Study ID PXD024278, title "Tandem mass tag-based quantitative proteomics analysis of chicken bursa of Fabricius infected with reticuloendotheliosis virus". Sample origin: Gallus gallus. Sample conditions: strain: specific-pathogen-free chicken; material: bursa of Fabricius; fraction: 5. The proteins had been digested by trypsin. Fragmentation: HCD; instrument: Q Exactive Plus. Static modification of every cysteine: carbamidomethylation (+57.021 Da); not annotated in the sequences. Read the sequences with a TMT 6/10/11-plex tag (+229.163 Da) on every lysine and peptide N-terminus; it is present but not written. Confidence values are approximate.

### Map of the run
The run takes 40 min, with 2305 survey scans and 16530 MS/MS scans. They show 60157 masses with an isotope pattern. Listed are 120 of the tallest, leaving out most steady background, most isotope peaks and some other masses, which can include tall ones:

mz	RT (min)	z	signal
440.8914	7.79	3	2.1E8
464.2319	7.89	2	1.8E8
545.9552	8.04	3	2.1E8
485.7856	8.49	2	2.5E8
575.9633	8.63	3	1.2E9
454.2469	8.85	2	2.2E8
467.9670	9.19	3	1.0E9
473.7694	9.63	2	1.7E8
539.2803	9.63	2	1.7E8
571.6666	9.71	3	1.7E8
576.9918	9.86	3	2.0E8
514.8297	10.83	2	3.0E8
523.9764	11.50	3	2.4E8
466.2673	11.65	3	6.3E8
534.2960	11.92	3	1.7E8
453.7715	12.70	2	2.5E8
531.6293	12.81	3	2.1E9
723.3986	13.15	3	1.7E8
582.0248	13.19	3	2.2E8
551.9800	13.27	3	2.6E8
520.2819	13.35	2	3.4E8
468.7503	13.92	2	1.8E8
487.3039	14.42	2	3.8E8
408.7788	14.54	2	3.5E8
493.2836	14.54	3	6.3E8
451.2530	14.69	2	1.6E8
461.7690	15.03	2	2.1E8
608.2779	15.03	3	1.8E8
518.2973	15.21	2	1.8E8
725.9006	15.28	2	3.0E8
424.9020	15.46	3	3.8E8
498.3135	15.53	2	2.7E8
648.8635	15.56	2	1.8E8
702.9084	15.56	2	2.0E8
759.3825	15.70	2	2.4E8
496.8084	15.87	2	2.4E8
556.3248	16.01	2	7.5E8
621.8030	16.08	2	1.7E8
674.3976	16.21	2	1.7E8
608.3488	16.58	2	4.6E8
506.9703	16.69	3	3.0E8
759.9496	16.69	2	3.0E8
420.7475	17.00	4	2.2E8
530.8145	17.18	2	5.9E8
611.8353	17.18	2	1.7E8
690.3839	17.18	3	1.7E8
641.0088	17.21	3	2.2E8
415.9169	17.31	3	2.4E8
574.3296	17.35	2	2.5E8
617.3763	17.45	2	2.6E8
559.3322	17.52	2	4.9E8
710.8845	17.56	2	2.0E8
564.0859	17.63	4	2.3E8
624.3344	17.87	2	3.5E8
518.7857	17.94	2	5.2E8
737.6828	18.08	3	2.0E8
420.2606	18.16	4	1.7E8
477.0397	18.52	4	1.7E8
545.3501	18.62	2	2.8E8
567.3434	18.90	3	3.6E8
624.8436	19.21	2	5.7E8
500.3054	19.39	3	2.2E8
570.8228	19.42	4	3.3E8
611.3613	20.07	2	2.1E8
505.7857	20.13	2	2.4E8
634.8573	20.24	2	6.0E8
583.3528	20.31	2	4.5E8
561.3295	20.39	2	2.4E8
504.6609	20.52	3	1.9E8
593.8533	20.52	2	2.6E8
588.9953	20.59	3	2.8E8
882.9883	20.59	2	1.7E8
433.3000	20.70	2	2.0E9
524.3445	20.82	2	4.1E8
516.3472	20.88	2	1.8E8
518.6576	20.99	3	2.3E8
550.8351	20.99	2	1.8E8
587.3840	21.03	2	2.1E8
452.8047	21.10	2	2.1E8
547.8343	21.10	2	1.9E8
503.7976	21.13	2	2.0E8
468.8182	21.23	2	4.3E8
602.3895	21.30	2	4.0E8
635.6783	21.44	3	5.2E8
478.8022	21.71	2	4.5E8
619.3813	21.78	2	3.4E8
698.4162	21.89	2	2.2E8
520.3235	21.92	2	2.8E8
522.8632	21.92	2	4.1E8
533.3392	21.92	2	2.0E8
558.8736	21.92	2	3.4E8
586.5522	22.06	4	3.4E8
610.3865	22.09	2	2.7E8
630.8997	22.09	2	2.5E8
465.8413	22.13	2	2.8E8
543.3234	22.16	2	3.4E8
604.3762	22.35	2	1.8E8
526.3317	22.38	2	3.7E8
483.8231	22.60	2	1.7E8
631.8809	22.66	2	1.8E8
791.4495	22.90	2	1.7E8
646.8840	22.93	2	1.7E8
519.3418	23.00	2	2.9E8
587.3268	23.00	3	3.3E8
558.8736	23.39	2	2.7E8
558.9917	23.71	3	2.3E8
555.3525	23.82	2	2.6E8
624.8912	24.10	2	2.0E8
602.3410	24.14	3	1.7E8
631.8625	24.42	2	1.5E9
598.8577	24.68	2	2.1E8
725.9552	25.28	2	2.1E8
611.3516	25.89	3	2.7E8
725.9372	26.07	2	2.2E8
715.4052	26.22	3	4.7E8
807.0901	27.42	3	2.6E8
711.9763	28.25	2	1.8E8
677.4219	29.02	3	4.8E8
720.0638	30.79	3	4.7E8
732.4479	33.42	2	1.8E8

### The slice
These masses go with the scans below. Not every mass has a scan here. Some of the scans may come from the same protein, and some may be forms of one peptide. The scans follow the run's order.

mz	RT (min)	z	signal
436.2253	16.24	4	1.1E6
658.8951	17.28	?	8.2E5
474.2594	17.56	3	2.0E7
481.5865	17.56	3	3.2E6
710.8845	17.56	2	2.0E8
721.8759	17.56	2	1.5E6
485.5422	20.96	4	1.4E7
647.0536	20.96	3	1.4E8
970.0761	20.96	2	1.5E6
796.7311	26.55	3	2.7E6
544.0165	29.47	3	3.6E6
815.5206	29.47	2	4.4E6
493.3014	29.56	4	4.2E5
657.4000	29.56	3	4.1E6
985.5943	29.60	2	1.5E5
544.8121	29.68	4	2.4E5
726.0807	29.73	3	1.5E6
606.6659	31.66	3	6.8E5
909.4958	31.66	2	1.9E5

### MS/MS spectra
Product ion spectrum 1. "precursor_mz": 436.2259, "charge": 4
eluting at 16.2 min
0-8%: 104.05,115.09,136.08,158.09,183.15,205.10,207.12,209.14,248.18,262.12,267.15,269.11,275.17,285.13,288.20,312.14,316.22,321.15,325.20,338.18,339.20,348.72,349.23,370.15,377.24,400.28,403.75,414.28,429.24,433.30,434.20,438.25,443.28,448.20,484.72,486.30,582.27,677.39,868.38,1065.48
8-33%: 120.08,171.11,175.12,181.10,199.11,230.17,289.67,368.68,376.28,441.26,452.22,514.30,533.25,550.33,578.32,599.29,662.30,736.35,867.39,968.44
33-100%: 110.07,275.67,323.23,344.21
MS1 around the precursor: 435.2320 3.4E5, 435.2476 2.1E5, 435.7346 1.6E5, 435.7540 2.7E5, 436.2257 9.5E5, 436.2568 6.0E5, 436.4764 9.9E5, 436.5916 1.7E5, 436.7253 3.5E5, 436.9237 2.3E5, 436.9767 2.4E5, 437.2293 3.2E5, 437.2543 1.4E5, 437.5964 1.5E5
Assignment: NPHVPTMHFNYR 0.99
Protein: Oxygen-dependent coproporphyrinogen-III oxidase, mitochondrial (CPOX, A0A8V0XKY4)
Annotation:
ion	m/z
y1 +R	175.12
y2 +Y	338.18
y3 +N	452.22
y4 +F	599.29
y5 +H	736.35
y5 2+	368.68
y6 +M	867.39
y6 2+	434.20
y7 +T	968.44
y7 2+	484.72
y8 +P	1065.48
y8 2+	533.25
b1 +N	344.21
b2 +P	441.26
b3 +H	578.32
b3 2+	289.67
b4 +V	677.39
b4 2+	339.20
b6 2+ +PT	438.25
y1-NH3	158.09
y2-NH3	321.15
y4-NH3	582.27
b6-H2O 2+	429.24
a1	316.22
a3	550.33
PT-CO internal	171.11
PT-H2O internal	181.10
PT internal	199.11
FN internal	262.12
MH internal	269.11
HF internal	285.13
TMH internal	370.15
Imm-M	104.05
Imm-H	110.07
Imm-F	120.08
Imm-Y	136.08
whole tag	230.17

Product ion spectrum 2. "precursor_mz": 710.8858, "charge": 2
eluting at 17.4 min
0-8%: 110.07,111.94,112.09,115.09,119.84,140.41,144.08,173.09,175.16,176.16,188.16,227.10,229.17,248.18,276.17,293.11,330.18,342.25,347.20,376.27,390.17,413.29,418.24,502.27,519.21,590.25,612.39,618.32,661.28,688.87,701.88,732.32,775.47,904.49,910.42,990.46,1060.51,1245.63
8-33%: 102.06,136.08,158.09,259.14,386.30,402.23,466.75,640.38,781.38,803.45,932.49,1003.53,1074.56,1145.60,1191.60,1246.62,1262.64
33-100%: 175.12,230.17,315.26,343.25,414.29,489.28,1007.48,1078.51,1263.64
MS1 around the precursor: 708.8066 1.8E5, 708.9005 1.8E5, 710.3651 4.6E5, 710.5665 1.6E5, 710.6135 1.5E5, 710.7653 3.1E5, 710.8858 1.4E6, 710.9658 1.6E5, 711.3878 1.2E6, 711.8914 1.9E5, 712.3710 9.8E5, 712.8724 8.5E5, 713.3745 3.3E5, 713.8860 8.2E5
Assignment: LAPEYEAAATR 0.99
Protein: Protein disulfide-isomerase A3 (PDIA3, Q8JG64)
Annotation:
ion	m/z
y1 +R	175.12
y2 +T	276.17
y3 +A	347.20
y4 +A	418.24
y5 +A	489.28
y6 +E	618.32
y7 +Y	781.38
y8 +E	910.42
y9 +P	1007.48
y10 +A	1078.51
b1 +L	343.25
b2 +A	414.29
b4 +PE	640.38
b5 +Y	803.45
b6 +E	932.49
b7 +A	1003.53
b8 +A	1074.56
b9 +A	1145.60
y1-NH3	158.09
y2-NH3	259.14
y3-NH3	330.18
y9-NH3	990.46
y10-H2O	1060.51
a1	315.26
a2	386.30
a4	612.39
a6	904.49
precursor-H2O 2+	701.88
AT internal	173.09
PE internal	227.10
EY internal	293.11
PEY internal	390.17
PEYE internal	519.21
PEYEA internal	590.25
PEYEAA internal	661.28
Imm-E	102.06
Imm-R-NH3	112.09
Imm-Y	136.08
whole tag	230.17

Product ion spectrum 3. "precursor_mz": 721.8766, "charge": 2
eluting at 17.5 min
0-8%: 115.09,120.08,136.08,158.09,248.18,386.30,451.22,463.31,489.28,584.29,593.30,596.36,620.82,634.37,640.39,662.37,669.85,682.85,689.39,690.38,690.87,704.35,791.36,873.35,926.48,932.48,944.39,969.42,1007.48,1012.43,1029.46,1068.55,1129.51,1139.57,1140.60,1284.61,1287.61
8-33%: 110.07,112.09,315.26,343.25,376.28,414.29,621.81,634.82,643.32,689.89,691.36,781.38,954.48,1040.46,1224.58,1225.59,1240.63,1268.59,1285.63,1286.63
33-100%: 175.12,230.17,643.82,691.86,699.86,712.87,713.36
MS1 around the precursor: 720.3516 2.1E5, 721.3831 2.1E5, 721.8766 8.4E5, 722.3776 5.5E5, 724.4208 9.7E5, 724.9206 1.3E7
Compared with scan 2, this peptide measures about 21.98 Da heavier. Shared peaks include that scan's b1, b2, y1, y5 and y7. Shifted by that mass: that scan's b4 to 662.37, b6 to 954.48, y9 to 1029.46.
Assignment: LAPEYEAAATR, carrying a sodium ion in place of a proton (+21.982 Da) at an undetermined site 0.90
Protein: Protein disulfide-isomerase A3 (PDIA3, Q8JG64)
Annotation:
ion	m/z
y1 +R	175.12
y5	489.28
y7 +YE	781.38
y9 +PE(na)	1029.46
b1 +L	343.25
b2 +A	414.29
b4 +PE(na)	662.37
b6 +YE	954.48
y1-NH3	158.09
y9-NH3	1012.43
a1	315.26
a2	386.30
a4	634.37
a6	926.48
precursor-H2O 2+	712.87
precursor-NH3 2+	713.36
Imm-R-NH3	112.09
Imm-Y	136.08
whole tag	230.17

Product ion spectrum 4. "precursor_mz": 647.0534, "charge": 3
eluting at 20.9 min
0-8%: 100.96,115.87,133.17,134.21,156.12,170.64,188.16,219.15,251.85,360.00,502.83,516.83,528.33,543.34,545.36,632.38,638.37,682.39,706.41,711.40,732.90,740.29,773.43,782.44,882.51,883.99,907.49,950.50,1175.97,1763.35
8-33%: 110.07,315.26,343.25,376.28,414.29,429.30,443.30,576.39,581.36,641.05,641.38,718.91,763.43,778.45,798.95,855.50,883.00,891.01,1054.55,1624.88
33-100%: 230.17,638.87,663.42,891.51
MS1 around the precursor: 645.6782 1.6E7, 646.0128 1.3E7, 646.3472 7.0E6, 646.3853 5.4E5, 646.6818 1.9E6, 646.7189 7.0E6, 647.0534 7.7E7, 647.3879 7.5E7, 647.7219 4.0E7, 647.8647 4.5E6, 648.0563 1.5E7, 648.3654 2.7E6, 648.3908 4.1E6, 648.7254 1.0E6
Assignment: LANKFEDSTVK 0.99
Protein: Protein disulfide-isomerase A3 (PDIA3, Q8JG64)
Annotation:
ion	m/z
y1 +K	376.28
y3 +TV	576.39
y4 +S	663.42
y5 +D	778.45
y6 +E	907.49
y7 +F	1054.55
y8 2+ +K	706.41
y9 2+ +N	763.43
y10 2+ +A	798.95
b1 +L	343.25
b2 +A	414.29
b3 +N	528.33
b4 2+ +K	443.30
b5 2+ +F	516.83
b6 2+ +E	581.36
b7 2+ +D	638.87
b8 2+ +S	682.39
b9 2+ +T	732.90
b10 2+ +V	782.44
b10-H2O 2+	773.43
a1	315.26
precursor-H2O 3+	641.05
precursor-NH3 3+	641.38
whole tag	230.17

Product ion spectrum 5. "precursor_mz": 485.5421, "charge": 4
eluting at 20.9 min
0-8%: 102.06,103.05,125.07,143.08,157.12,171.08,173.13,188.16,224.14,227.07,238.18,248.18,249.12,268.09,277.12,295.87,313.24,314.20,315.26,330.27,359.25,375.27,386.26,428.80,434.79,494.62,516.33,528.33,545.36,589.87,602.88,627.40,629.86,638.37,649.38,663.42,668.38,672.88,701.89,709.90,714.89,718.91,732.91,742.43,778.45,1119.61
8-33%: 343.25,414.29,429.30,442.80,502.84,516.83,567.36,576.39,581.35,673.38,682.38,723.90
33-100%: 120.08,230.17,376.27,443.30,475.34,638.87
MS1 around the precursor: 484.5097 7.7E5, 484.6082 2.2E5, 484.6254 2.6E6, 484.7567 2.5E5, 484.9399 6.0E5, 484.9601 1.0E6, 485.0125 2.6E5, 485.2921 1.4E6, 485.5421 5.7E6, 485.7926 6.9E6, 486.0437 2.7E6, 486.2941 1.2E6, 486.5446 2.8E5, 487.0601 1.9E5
The same neutral mass as scan 4, in a different charge state and at about the same time. The peaks in common include scan 4's b6 2+, b7 2+, b8 2+, b9 2+, y1, y3, y4 and y5.
Assignment: LANKFEDSTVK 0.99
Protein: Protein disulfide-isomerase A3 (PDIA3, Q8JG64)
Annotation:
ion	m/z
y1 +K	376.27
y2 +V	475.34
y2 2+	238.18
y3 +T	576.39
y4 +S	663.42
y5 +D	778.45
b1 +L	343.25
b2 +A	414.29
b3 +N	528.33
b4 2+ +K	443.30
b5 2+ +F	516.83
b6 2+ +E	581.35
b7 2+ +D	638.87
b8 2+ +S	682.38
b9 2+ +T	732.91
y1-NH3	359.25
b4-NH3 2+	434.79
b7-H2O 2+	629.86
b8-H2O 2+	673.38
b9-H2O 2+	723.90
a1	315.26
FE-CO internal	249.12
FE internal	277.12
Imm-E	102.06
Imm-F	120.08
whole tag	230.17

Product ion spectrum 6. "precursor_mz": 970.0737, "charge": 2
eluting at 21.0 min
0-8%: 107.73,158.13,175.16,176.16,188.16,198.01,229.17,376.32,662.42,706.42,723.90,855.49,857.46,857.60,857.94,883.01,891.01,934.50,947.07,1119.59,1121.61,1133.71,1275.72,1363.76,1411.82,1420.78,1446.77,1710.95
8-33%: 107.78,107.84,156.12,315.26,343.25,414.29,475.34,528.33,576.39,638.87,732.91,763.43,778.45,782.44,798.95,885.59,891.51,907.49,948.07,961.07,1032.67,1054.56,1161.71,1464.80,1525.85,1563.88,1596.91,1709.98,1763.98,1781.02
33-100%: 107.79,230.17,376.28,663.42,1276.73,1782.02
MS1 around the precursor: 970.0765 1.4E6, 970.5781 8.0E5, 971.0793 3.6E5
Same neutral mass as scan 4, at another charge and at about the same time. The peaks in common include scan 4's y3, y4, y5, y6, y7, y8 2+, y9 2+ and y10 2+.
Assignment: LANKFEDSTVK 0.99
Protein: Protein disulfide-isomerase A3 (PDIA3, Q8JG64)
Annotation:
ion	m/z
y1 +K	376.28
y2 +V	475.34
y3 +T	576.39
y4 +S	663.42
y5 +D	778.45
y6 +E	907.49
y7 +F	1054.56
y8 +K	1411.82
y8 2+	706.42
y9 +N	1525.85
y9 2+	763.43
y10 +A	1596.91
y10 2+	798.95
b1 +L	343.25
b2 +A	414.29
b3 +N	528.33
b4 +K	885.59
b5 +F	1032.67
b6 +E	1161.71
b7 +D	1276.73
b7 2+	638.87
b8 +S	1363.76
b9 +T	1464.80
b9 2+	732.91
b10 +V	1563.88
b10 2+	782.44
b9-H2O 2+	723.90
a1	315.26
a4	857.60
a6	1133.71
precursor-H2O 2+	961.07
whole tag	230.17

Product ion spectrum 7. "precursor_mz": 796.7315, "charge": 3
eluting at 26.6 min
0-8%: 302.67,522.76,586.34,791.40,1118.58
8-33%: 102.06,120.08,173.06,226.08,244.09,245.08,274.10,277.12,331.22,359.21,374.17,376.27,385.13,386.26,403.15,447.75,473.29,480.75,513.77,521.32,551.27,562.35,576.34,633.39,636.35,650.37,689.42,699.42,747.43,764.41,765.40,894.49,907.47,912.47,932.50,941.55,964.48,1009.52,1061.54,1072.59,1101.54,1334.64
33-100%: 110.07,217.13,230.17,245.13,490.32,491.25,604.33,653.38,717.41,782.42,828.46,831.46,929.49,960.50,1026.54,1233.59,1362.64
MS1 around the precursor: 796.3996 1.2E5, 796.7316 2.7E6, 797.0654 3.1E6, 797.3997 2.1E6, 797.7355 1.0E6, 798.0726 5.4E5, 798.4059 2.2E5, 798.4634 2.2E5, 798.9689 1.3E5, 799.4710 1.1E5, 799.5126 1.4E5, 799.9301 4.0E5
Assignment: TCLLNETGDEPFEYKN 0.99
Protein: Glutamine synthetase (GLUL, P16580)
Annotation:
ion	m/z
y2 +KN	490.32
y3 +Y	653.38
y4 +E	782.42
y5 +F	929.49
y6 +P	1026.54
y6 2+	513.77
b1 +T	331.22
b2 +C	491.25
b3 +L	604.33
b4 +L	717.41
b5 +N	831.46
b6 +E	960.50
b7 +T	1061.54
b9 +GD	1233.59
b10 +E	1362.64
y2-NH3	473.29
y3-NH3	636.35
y4-H2O	764.41
y4-NH3	765.40
y5-NH3	912.47
y6-NH3	1009.52
b8-NH3	1101.54
a3	576.34
a4	689.42
a6	932.50
a10	1334.64
GD internal	173.06
PF-CO internal	217.13
NE-H2O internal	226.08
NE internal	244.09
DE internal	245.08
PF internal	245.13
TGD internal	274.10
FE internal	277.12
EPF internal	374.17
ETGD internal	403.15
YK internal	521.32
EYK internal	650.37
PFEYK internal	894.49
Imm-E	102.06
Imm-F	120.08
whole tag	230.17

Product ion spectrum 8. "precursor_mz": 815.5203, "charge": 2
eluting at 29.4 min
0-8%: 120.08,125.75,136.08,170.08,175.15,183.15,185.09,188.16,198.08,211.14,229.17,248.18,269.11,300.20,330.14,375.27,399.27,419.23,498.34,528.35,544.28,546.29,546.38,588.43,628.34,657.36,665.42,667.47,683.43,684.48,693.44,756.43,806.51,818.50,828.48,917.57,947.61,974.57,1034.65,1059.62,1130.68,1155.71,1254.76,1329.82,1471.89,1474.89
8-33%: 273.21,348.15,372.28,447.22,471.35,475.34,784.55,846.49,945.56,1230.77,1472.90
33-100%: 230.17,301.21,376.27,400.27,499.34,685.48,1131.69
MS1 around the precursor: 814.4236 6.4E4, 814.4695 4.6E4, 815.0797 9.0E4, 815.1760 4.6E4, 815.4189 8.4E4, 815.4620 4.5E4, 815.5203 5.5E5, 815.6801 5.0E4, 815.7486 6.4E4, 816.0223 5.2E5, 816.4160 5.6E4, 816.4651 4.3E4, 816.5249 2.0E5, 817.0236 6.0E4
Assignment: AVVPSYVPIVK 0.99
Protein: Oxygen-dependent coproporphyrinogen-III oxidase, mitochondrial (CPOX, A0A8V0XKY4)
Annotation:
ion	m/z
y1 +K	376.27
y2 +V	475.34
y3 +I	588.43
y4 +P	685.48
y5 +V	784.55
y6 +Y	947.61
y7 +S	1034.65
y8 +P	1131.69
y9 +V	1230.77
y10 +V	1329.82
y10 2+	665.42
b1 +A	301.21
b2 +V	400.27
b3 +V	499.34
b5 +PS	683.43
b6 +Y	846.49
b7 +V	945.56
b10 +PIV	1254.76
y4-H2O	667.47
b6-H2O	828.48
a1	273.21
a2	372.28
a3	471.35
a6	818.50
a7	917.57
precursor-H2O 2+	806.51
PI-CO internal	183.15
PS internal	185.09
PI internal	211.14
PSY-H2O internal	330.14
PSY internal	348.15
VPSY internal	447.22
PSYVP internal	544.28
PSYVPI internal	657.36
Imm-Y	136.08
whole tag	230.17

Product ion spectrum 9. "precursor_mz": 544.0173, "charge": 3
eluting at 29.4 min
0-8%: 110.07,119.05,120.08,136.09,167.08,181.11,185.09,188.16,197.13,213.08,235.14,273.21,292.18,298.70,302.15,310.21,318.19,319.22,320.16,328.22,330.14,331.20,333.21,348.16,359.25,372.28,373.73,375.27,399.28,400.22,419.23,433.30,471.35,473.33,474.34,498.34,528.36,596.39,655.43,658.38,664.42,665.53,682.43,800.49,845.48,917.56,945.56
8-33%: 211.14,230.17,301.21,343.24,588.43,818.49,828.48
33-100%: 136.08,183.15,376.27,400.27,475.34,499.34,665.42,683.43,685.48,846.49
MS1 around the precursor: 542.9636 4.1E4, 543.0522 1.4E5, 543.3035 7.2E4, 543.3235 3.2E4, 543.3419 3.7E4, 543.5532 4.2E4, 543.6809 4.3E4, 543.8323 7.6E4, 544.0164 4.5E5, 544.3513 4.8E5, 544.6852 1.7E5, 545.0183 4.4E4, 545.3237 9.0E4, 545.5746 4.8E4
Same neutral mass as scan 8, in a different charge state and at about the same time. The peaks in common include scan 8's b5, b6, b7, y1, y2, y3, y4 and y10 2+.
Assignment: AVVPSYVPIVK 0.99
Protein: Oxygen-dependent coproporphyrinogen-III oxidase, mitochondrial (CPOX, A0A8V0XKY4)
Annotation:
ion	m/z
y1 +K	376.27
y2 +V	475.34
y3 +I	588.43
y4 +P	685.48
y4 2+	343.24
y10 2+	665.42
b1 +A	301.21
b2 +V	400.27
b3 +V	499.34
b4 +P	596.39
b5 +S	683.43
b6 +Y	846.49
b7 +V	945.56
y1-NH3	359.25
b6-H2O	828.48
a1	273.21
a2	372.28
a3	471.35
a5	655.43
a6	818.49
a7	917.56
PS-H2O internal	167.08
PI-CO internal	183.15
PS internal	185.09
VP internal	197.13
PI internal	211.14
VPI internal	310.21
PSY-H2O internal	330.14
PSY internal	348.16
Imm-Y	136.08
whole tag	230.17

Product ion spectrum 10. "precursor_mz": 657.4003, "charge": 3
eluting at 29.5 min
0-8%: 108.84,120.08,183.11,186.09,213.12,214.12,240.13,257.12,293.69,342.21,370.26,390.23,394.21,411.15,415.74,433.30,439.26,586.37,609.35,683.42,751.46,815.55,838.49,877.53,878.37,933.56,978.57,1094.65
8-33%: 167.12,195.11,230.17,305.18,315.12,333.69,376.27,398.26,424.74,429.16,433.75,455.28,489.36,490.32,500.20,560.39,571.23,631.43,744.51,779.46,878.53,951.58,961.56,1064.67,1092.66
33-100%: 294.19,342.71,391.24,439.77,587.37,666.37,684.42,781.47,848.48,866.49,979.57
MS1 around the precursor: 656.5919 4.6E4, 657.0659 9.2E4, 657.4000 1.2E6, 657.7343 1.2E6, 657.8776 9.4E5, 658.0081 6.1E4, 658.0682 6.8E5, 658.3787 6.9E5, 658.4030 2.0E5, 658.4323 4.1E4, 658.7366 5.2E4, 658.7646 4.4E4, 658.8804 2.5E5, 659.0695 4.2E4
Assignment: PAGPGGLSLLPPPPGGK 0.99
Protein: NECAP endocytosis associated 2 (NECAP2, A0A8V0ZDW5)
Annotation:
ion	m/z
y1 +K	376.27
y2 +G	433.30
y3 +G	490.32
y4 +P	587.37
y4 2+	294.19
y5 +P	684.42
y5 2+	342.71
y6 +P	781.47
y6 2+	391.24
y7 +P	878.53
y7 2+	439.77
b2 +PA	398.26
b3 +G	455.28
b5 +PG	609.35
b6 +G	666.37
b7 +L	779.46
b8 +S	866.49
b9 +L	979.57
b10 +L	1092.66
b8-H2O	848.48
b9-H2O	961.56
a2	370.26
a7	751.46
a9	951.58
a10	1064.67
PP-CO internal	167.12
PP internal	195.11
whole tag	230.17

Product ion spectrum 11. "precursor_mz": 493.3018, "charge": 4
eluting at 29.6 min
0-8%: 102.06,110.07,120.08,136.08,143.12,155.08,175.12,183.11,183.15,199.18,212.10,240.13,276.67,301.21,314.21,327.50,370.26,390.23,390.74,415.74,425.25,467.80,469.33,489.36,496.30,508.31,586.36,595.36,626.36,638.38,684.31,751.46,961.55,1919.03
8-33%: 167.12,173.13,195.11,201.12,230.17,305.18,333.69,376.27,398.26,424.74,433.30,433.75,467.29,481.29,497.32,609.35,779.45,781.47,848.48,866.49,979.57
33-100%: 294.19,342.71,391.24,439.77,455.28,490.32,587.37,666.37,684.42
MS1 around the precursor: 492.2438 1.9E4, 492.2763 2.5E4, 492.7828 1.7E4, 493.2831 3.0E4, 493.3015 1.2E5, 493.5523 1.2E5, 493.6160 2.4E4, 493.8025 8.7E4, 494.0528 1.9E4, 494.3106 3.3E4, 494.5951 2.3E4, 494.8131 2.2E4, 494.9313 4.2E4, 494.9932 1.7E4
The same neutral mass as scan 10, at another charge and at about the same time. Shared peaks include that scan's y3, y4, y4 2+, y5, y5 2+, y6, y6 2+ and y7 2+.
Assignment: PAGPGGLSLLPPPPGGK 0.99
Protein: NECAP endocytosis associated 2 (NECAP2, A0A8V0ZDW5)
Annotation:
ion	m/z
y1 +K	376.27
y2 +G	433.30
y3 +G	490.32
y4 +P	587.37
y4 2+	294.19
y5 +P	684.42
y5 2+	342.71
y6 +P	781.47
y6 2+	391.24
y7 2+ +P	439.77
b2 +PA	398.26
b3 +G	455.28
b5 +PG	609.35
b6 +G	666.37
b7 +L	779.45
b8 +S	866.49
b9 +L	979.57
b8-H2O	848.48
a2	370.26
a6	638.38
a7	751.46
GP internal	155.08
PP-CO internal	167.12
LS-CO internal	173.13
LS-H2O internal	183.11
PP internal	195.11
LS internal	201.12
GPG internal	212.10
LSL internal	314.21
whole tag	230.17

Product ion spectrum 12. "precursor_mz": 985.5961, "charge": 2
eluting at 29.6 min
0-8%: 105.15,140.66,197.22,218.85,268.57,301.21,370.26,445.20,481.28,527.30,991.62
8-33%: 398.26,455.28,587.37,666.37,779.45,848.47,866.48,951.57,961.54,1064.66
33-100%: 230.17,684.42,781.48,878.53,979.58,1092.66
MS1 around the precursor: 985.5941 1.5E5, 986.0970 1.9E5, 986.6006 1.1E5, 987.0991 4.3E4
Same neutral mass as scan 11, in a different charge state and at about the same time. Shared peaks include scan 11's b3, b6, b7, b8, b9, y4, y5 and y6.
Assignment: PAGPGGLSLLPPPPGGK 0.99
Protein: NECAP endocytosis associated 2 (NECAP2, A0A8V0ZDW5)
Annotation:
ion	m/z
y4	587.37
y5 +P	684.42
y6 +P	781.48
y7 +P	878.53
y8 +L	991.62
b2 +PA	398.26
b3 +G	455.28
b6 +PGG	666.37
b7 +L	779.45
b8 +S	866.48
b9 +L	979.58
b10 +L	1092.66
b8-H2O	848.47
a2	370.26
whole tag	230.17

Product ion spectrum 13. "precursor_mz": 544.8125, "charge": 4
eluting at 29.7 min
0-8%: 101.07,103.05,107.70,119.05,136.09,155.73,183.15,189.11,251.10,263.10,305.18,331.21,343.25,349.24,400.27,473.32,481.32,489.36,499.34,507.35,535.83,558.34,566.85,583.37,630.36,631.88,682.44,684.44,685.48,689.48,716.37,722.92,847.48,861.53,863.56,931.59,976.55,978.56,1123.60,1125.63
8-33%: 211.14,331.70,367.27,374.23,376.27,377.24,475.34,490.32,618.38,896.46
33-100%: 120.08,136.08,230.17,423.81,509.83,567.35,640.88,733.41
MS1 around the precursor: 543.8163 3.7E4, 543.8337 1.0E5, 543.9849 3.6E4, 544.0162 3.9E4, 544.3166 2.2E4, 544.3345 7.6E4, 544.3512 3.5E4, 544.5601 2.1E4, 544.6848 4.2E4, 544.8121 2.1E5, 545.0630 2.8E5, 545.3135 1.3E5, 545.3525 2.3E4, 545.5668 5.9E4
Assignment: FLQDYFDGN(deam)LKK 0.99
Protein: Protein disulfide-isomerase A3 (PDIA3, Q8JG64)
Annotation:
ion	m/z
y1 +K	376.27
y2 2+ +K	367.27
y3 2+ +L	423.81
y4 2+ +N(deam)	481.32
y5 2+ +G	509.83
y6 2+ +D	567.35
y7 2+ +F	640.88
b1 +F	377.24
b2 +L	490.32
b3 +Q	618.38
b4 +D	733.41
b5 +Y	896.46
y6-H2O 2+	558.34
y7-H2O 2+	631.88
a1	349.24
FD internal	263.10
Imm-Q	101.07
Imm-F	120.08
Imm-Y	136.08
whole tag	230.17

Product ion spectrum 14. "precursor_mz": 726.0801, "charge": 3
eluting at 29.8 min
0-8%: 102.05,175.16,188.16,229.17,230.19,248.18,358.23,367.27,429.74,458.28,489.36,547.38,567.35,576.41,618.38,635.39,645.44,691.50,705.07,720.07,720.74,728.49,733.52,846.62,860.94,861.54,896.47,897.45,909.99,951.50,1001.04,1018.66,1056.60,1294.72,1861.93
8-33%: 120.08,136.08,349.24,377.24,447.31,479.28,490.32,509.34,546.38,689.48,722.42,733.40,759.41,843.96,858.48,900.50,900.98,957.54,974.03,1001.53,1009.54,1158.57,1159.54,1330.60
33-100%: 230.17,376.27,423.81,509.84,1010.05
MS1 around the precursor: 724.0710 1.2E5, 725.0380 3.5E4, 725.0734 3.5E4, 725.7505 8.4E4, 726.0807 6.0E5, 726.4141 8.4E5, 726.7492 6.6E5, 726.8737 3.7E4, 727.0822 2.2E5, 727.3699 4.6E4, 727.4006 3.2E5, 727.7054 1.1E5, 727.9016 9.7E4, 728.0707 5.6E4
Same neutral mass as scan 13, at another charge and at about the same time. Recurring here: scan 13's b3, b4, b5, y1, y2 2+, y3 2+, y5 2+ and y6 2+.
Assignment: FLQDYFDGN(deam)LKK 0.99
Protein: Protein disulfide-isomerase A3 (PDIA3, Q8JG64)
Annotation:
ion	m/z
y1 +K	376.27
y2 +K	733.52
y2 2+	367.27
y3 +L	846.62
y3 2+	423.81
y5 +GN(deam)	1018.66
y5 2+	509.84
y6 2+ +D	567.35
y8 2+ +YF	722.42
y10 2+ +QD	843.96
y11 2+ +L	900.50
b1 +F	377.24
b2 +L	490.32
b3 +Q	618.38
b4 +D	733.40
b5 +Y	896.47
b7 +FD	1158.57
b9 +GN(deam)	1330.60
b11 2+ +LK	900.98
a1	349.24
precursor-H2O 3+	720.07
Imm-F	120.08
Imm-Y	136.08
whole tag	230.17

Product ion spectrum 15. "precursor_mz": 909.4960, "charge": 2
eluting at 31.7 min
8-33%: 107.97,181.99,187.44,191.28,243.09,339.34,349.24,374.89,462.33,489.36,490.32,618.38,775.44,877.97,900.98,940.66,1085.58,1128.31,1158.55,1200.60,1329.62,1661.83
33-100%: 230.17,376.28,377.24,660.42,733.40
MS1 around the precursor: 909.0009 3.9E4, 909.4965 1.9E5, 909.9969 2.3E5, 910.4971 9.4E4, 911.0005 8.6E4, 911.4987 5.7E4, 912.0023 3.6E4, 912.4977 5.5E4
Against scan 14, the neutral mass is about 358.24 Da lighter. The peaks in common include scan 14's b1, b2, b3, b4, b7 and y1. Moved by the same mass: scan 14's y5 to 660.42 (y4 here).
Assignment: FLQDYFDGNLK 0.99
Protein: Protein disulfide-isomerase A3 (PDIA3, Q8JG64)
Annotation:
ion	m/z
y1 +K	376.28
y2 +L	489.36
y4 +GN	660.42
y5 +D	775.44
y7 +YF	1085.58
y8 +D	1200.60
b1 +F	377.24
b2 +L	490.32
b3 +Q	618.38
b4 +D	733.40
b7 +YFD	1158.55
b9 +GN	1329.62
a1	349.24
a2	462.33
precursor-NH3 2+	900.98
whole tag	230.17

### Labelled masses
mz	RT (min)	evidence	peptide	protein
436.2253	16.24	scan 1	NPHVPTMHFNYR	CPOX
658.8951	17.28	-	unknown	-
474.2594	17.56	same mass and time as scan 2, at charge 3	LAPEYEAAATR	PDIA3
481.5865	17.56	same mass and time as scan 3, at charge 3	LAPEYEAAATR, carrying a sodium ion in place of a proton (+21.982 Da) at an undetermined site	PDIA3
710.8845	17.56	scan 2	LAPEYEAAATR	PDIA3
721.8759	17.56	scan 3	LAPEYEAAATR + a sodium ion in place of a proton (+21.982 Da) (site open)	PDIA3
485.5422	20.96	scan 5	LANKFEDSTVK	PDIA3
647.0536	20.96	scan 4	LANKFEDSTVK	PDIA3
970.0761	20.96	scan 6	LANKFEDSTVK	PDIA3
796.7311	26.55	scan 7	TCLLNETGDEPFEYKN	GLUL
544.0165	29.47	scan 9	AVVPSYVPIVK	CPOX
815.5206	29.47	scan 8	AVVPSYVPIVK	CPOX
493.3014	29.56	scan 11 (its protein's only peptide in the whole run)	PAGPGGLSLLPPPPGGK	NECAP2 (rests on one peptide)
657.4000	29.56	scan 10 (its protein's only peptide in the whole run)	PAGPGGLSLLPPPPGGK	NECAP2 (rests on one peptide)
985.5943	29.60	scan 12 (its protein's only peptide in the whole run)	PAGPGGLSLLPPPPGGK	NECAP2 (rests on one peptide)
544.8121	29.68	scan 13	FLQDYFDGN(deam)LKK	PDIA3
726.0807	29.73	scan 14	FLQDYFDGN(deam)LKK	PDIA3
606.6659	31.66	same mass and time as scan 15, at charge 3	FLQDYFDGNLK	PDIA3
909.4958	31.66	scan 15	FLQDYFDGNLK	PDIA3

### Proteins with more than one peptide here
- Scans 1, 8 and 9: 2 peptides of Oxygen-dependent coproporphyrinogen-III oxidase, mitochondrial (CPOX, A0A8V0XKY4). These scans cover residues 201-212 and 310-320 of its 404 residues.
- Scans 2, 3, 4, 5, 6, 13, 14 and 15: 4 peptides of Protein disulfide-isomerase A3 (PDIA3, Q8JG64). These scans cover residues 61-71, 209-219 and 350-361 of its 505 residues.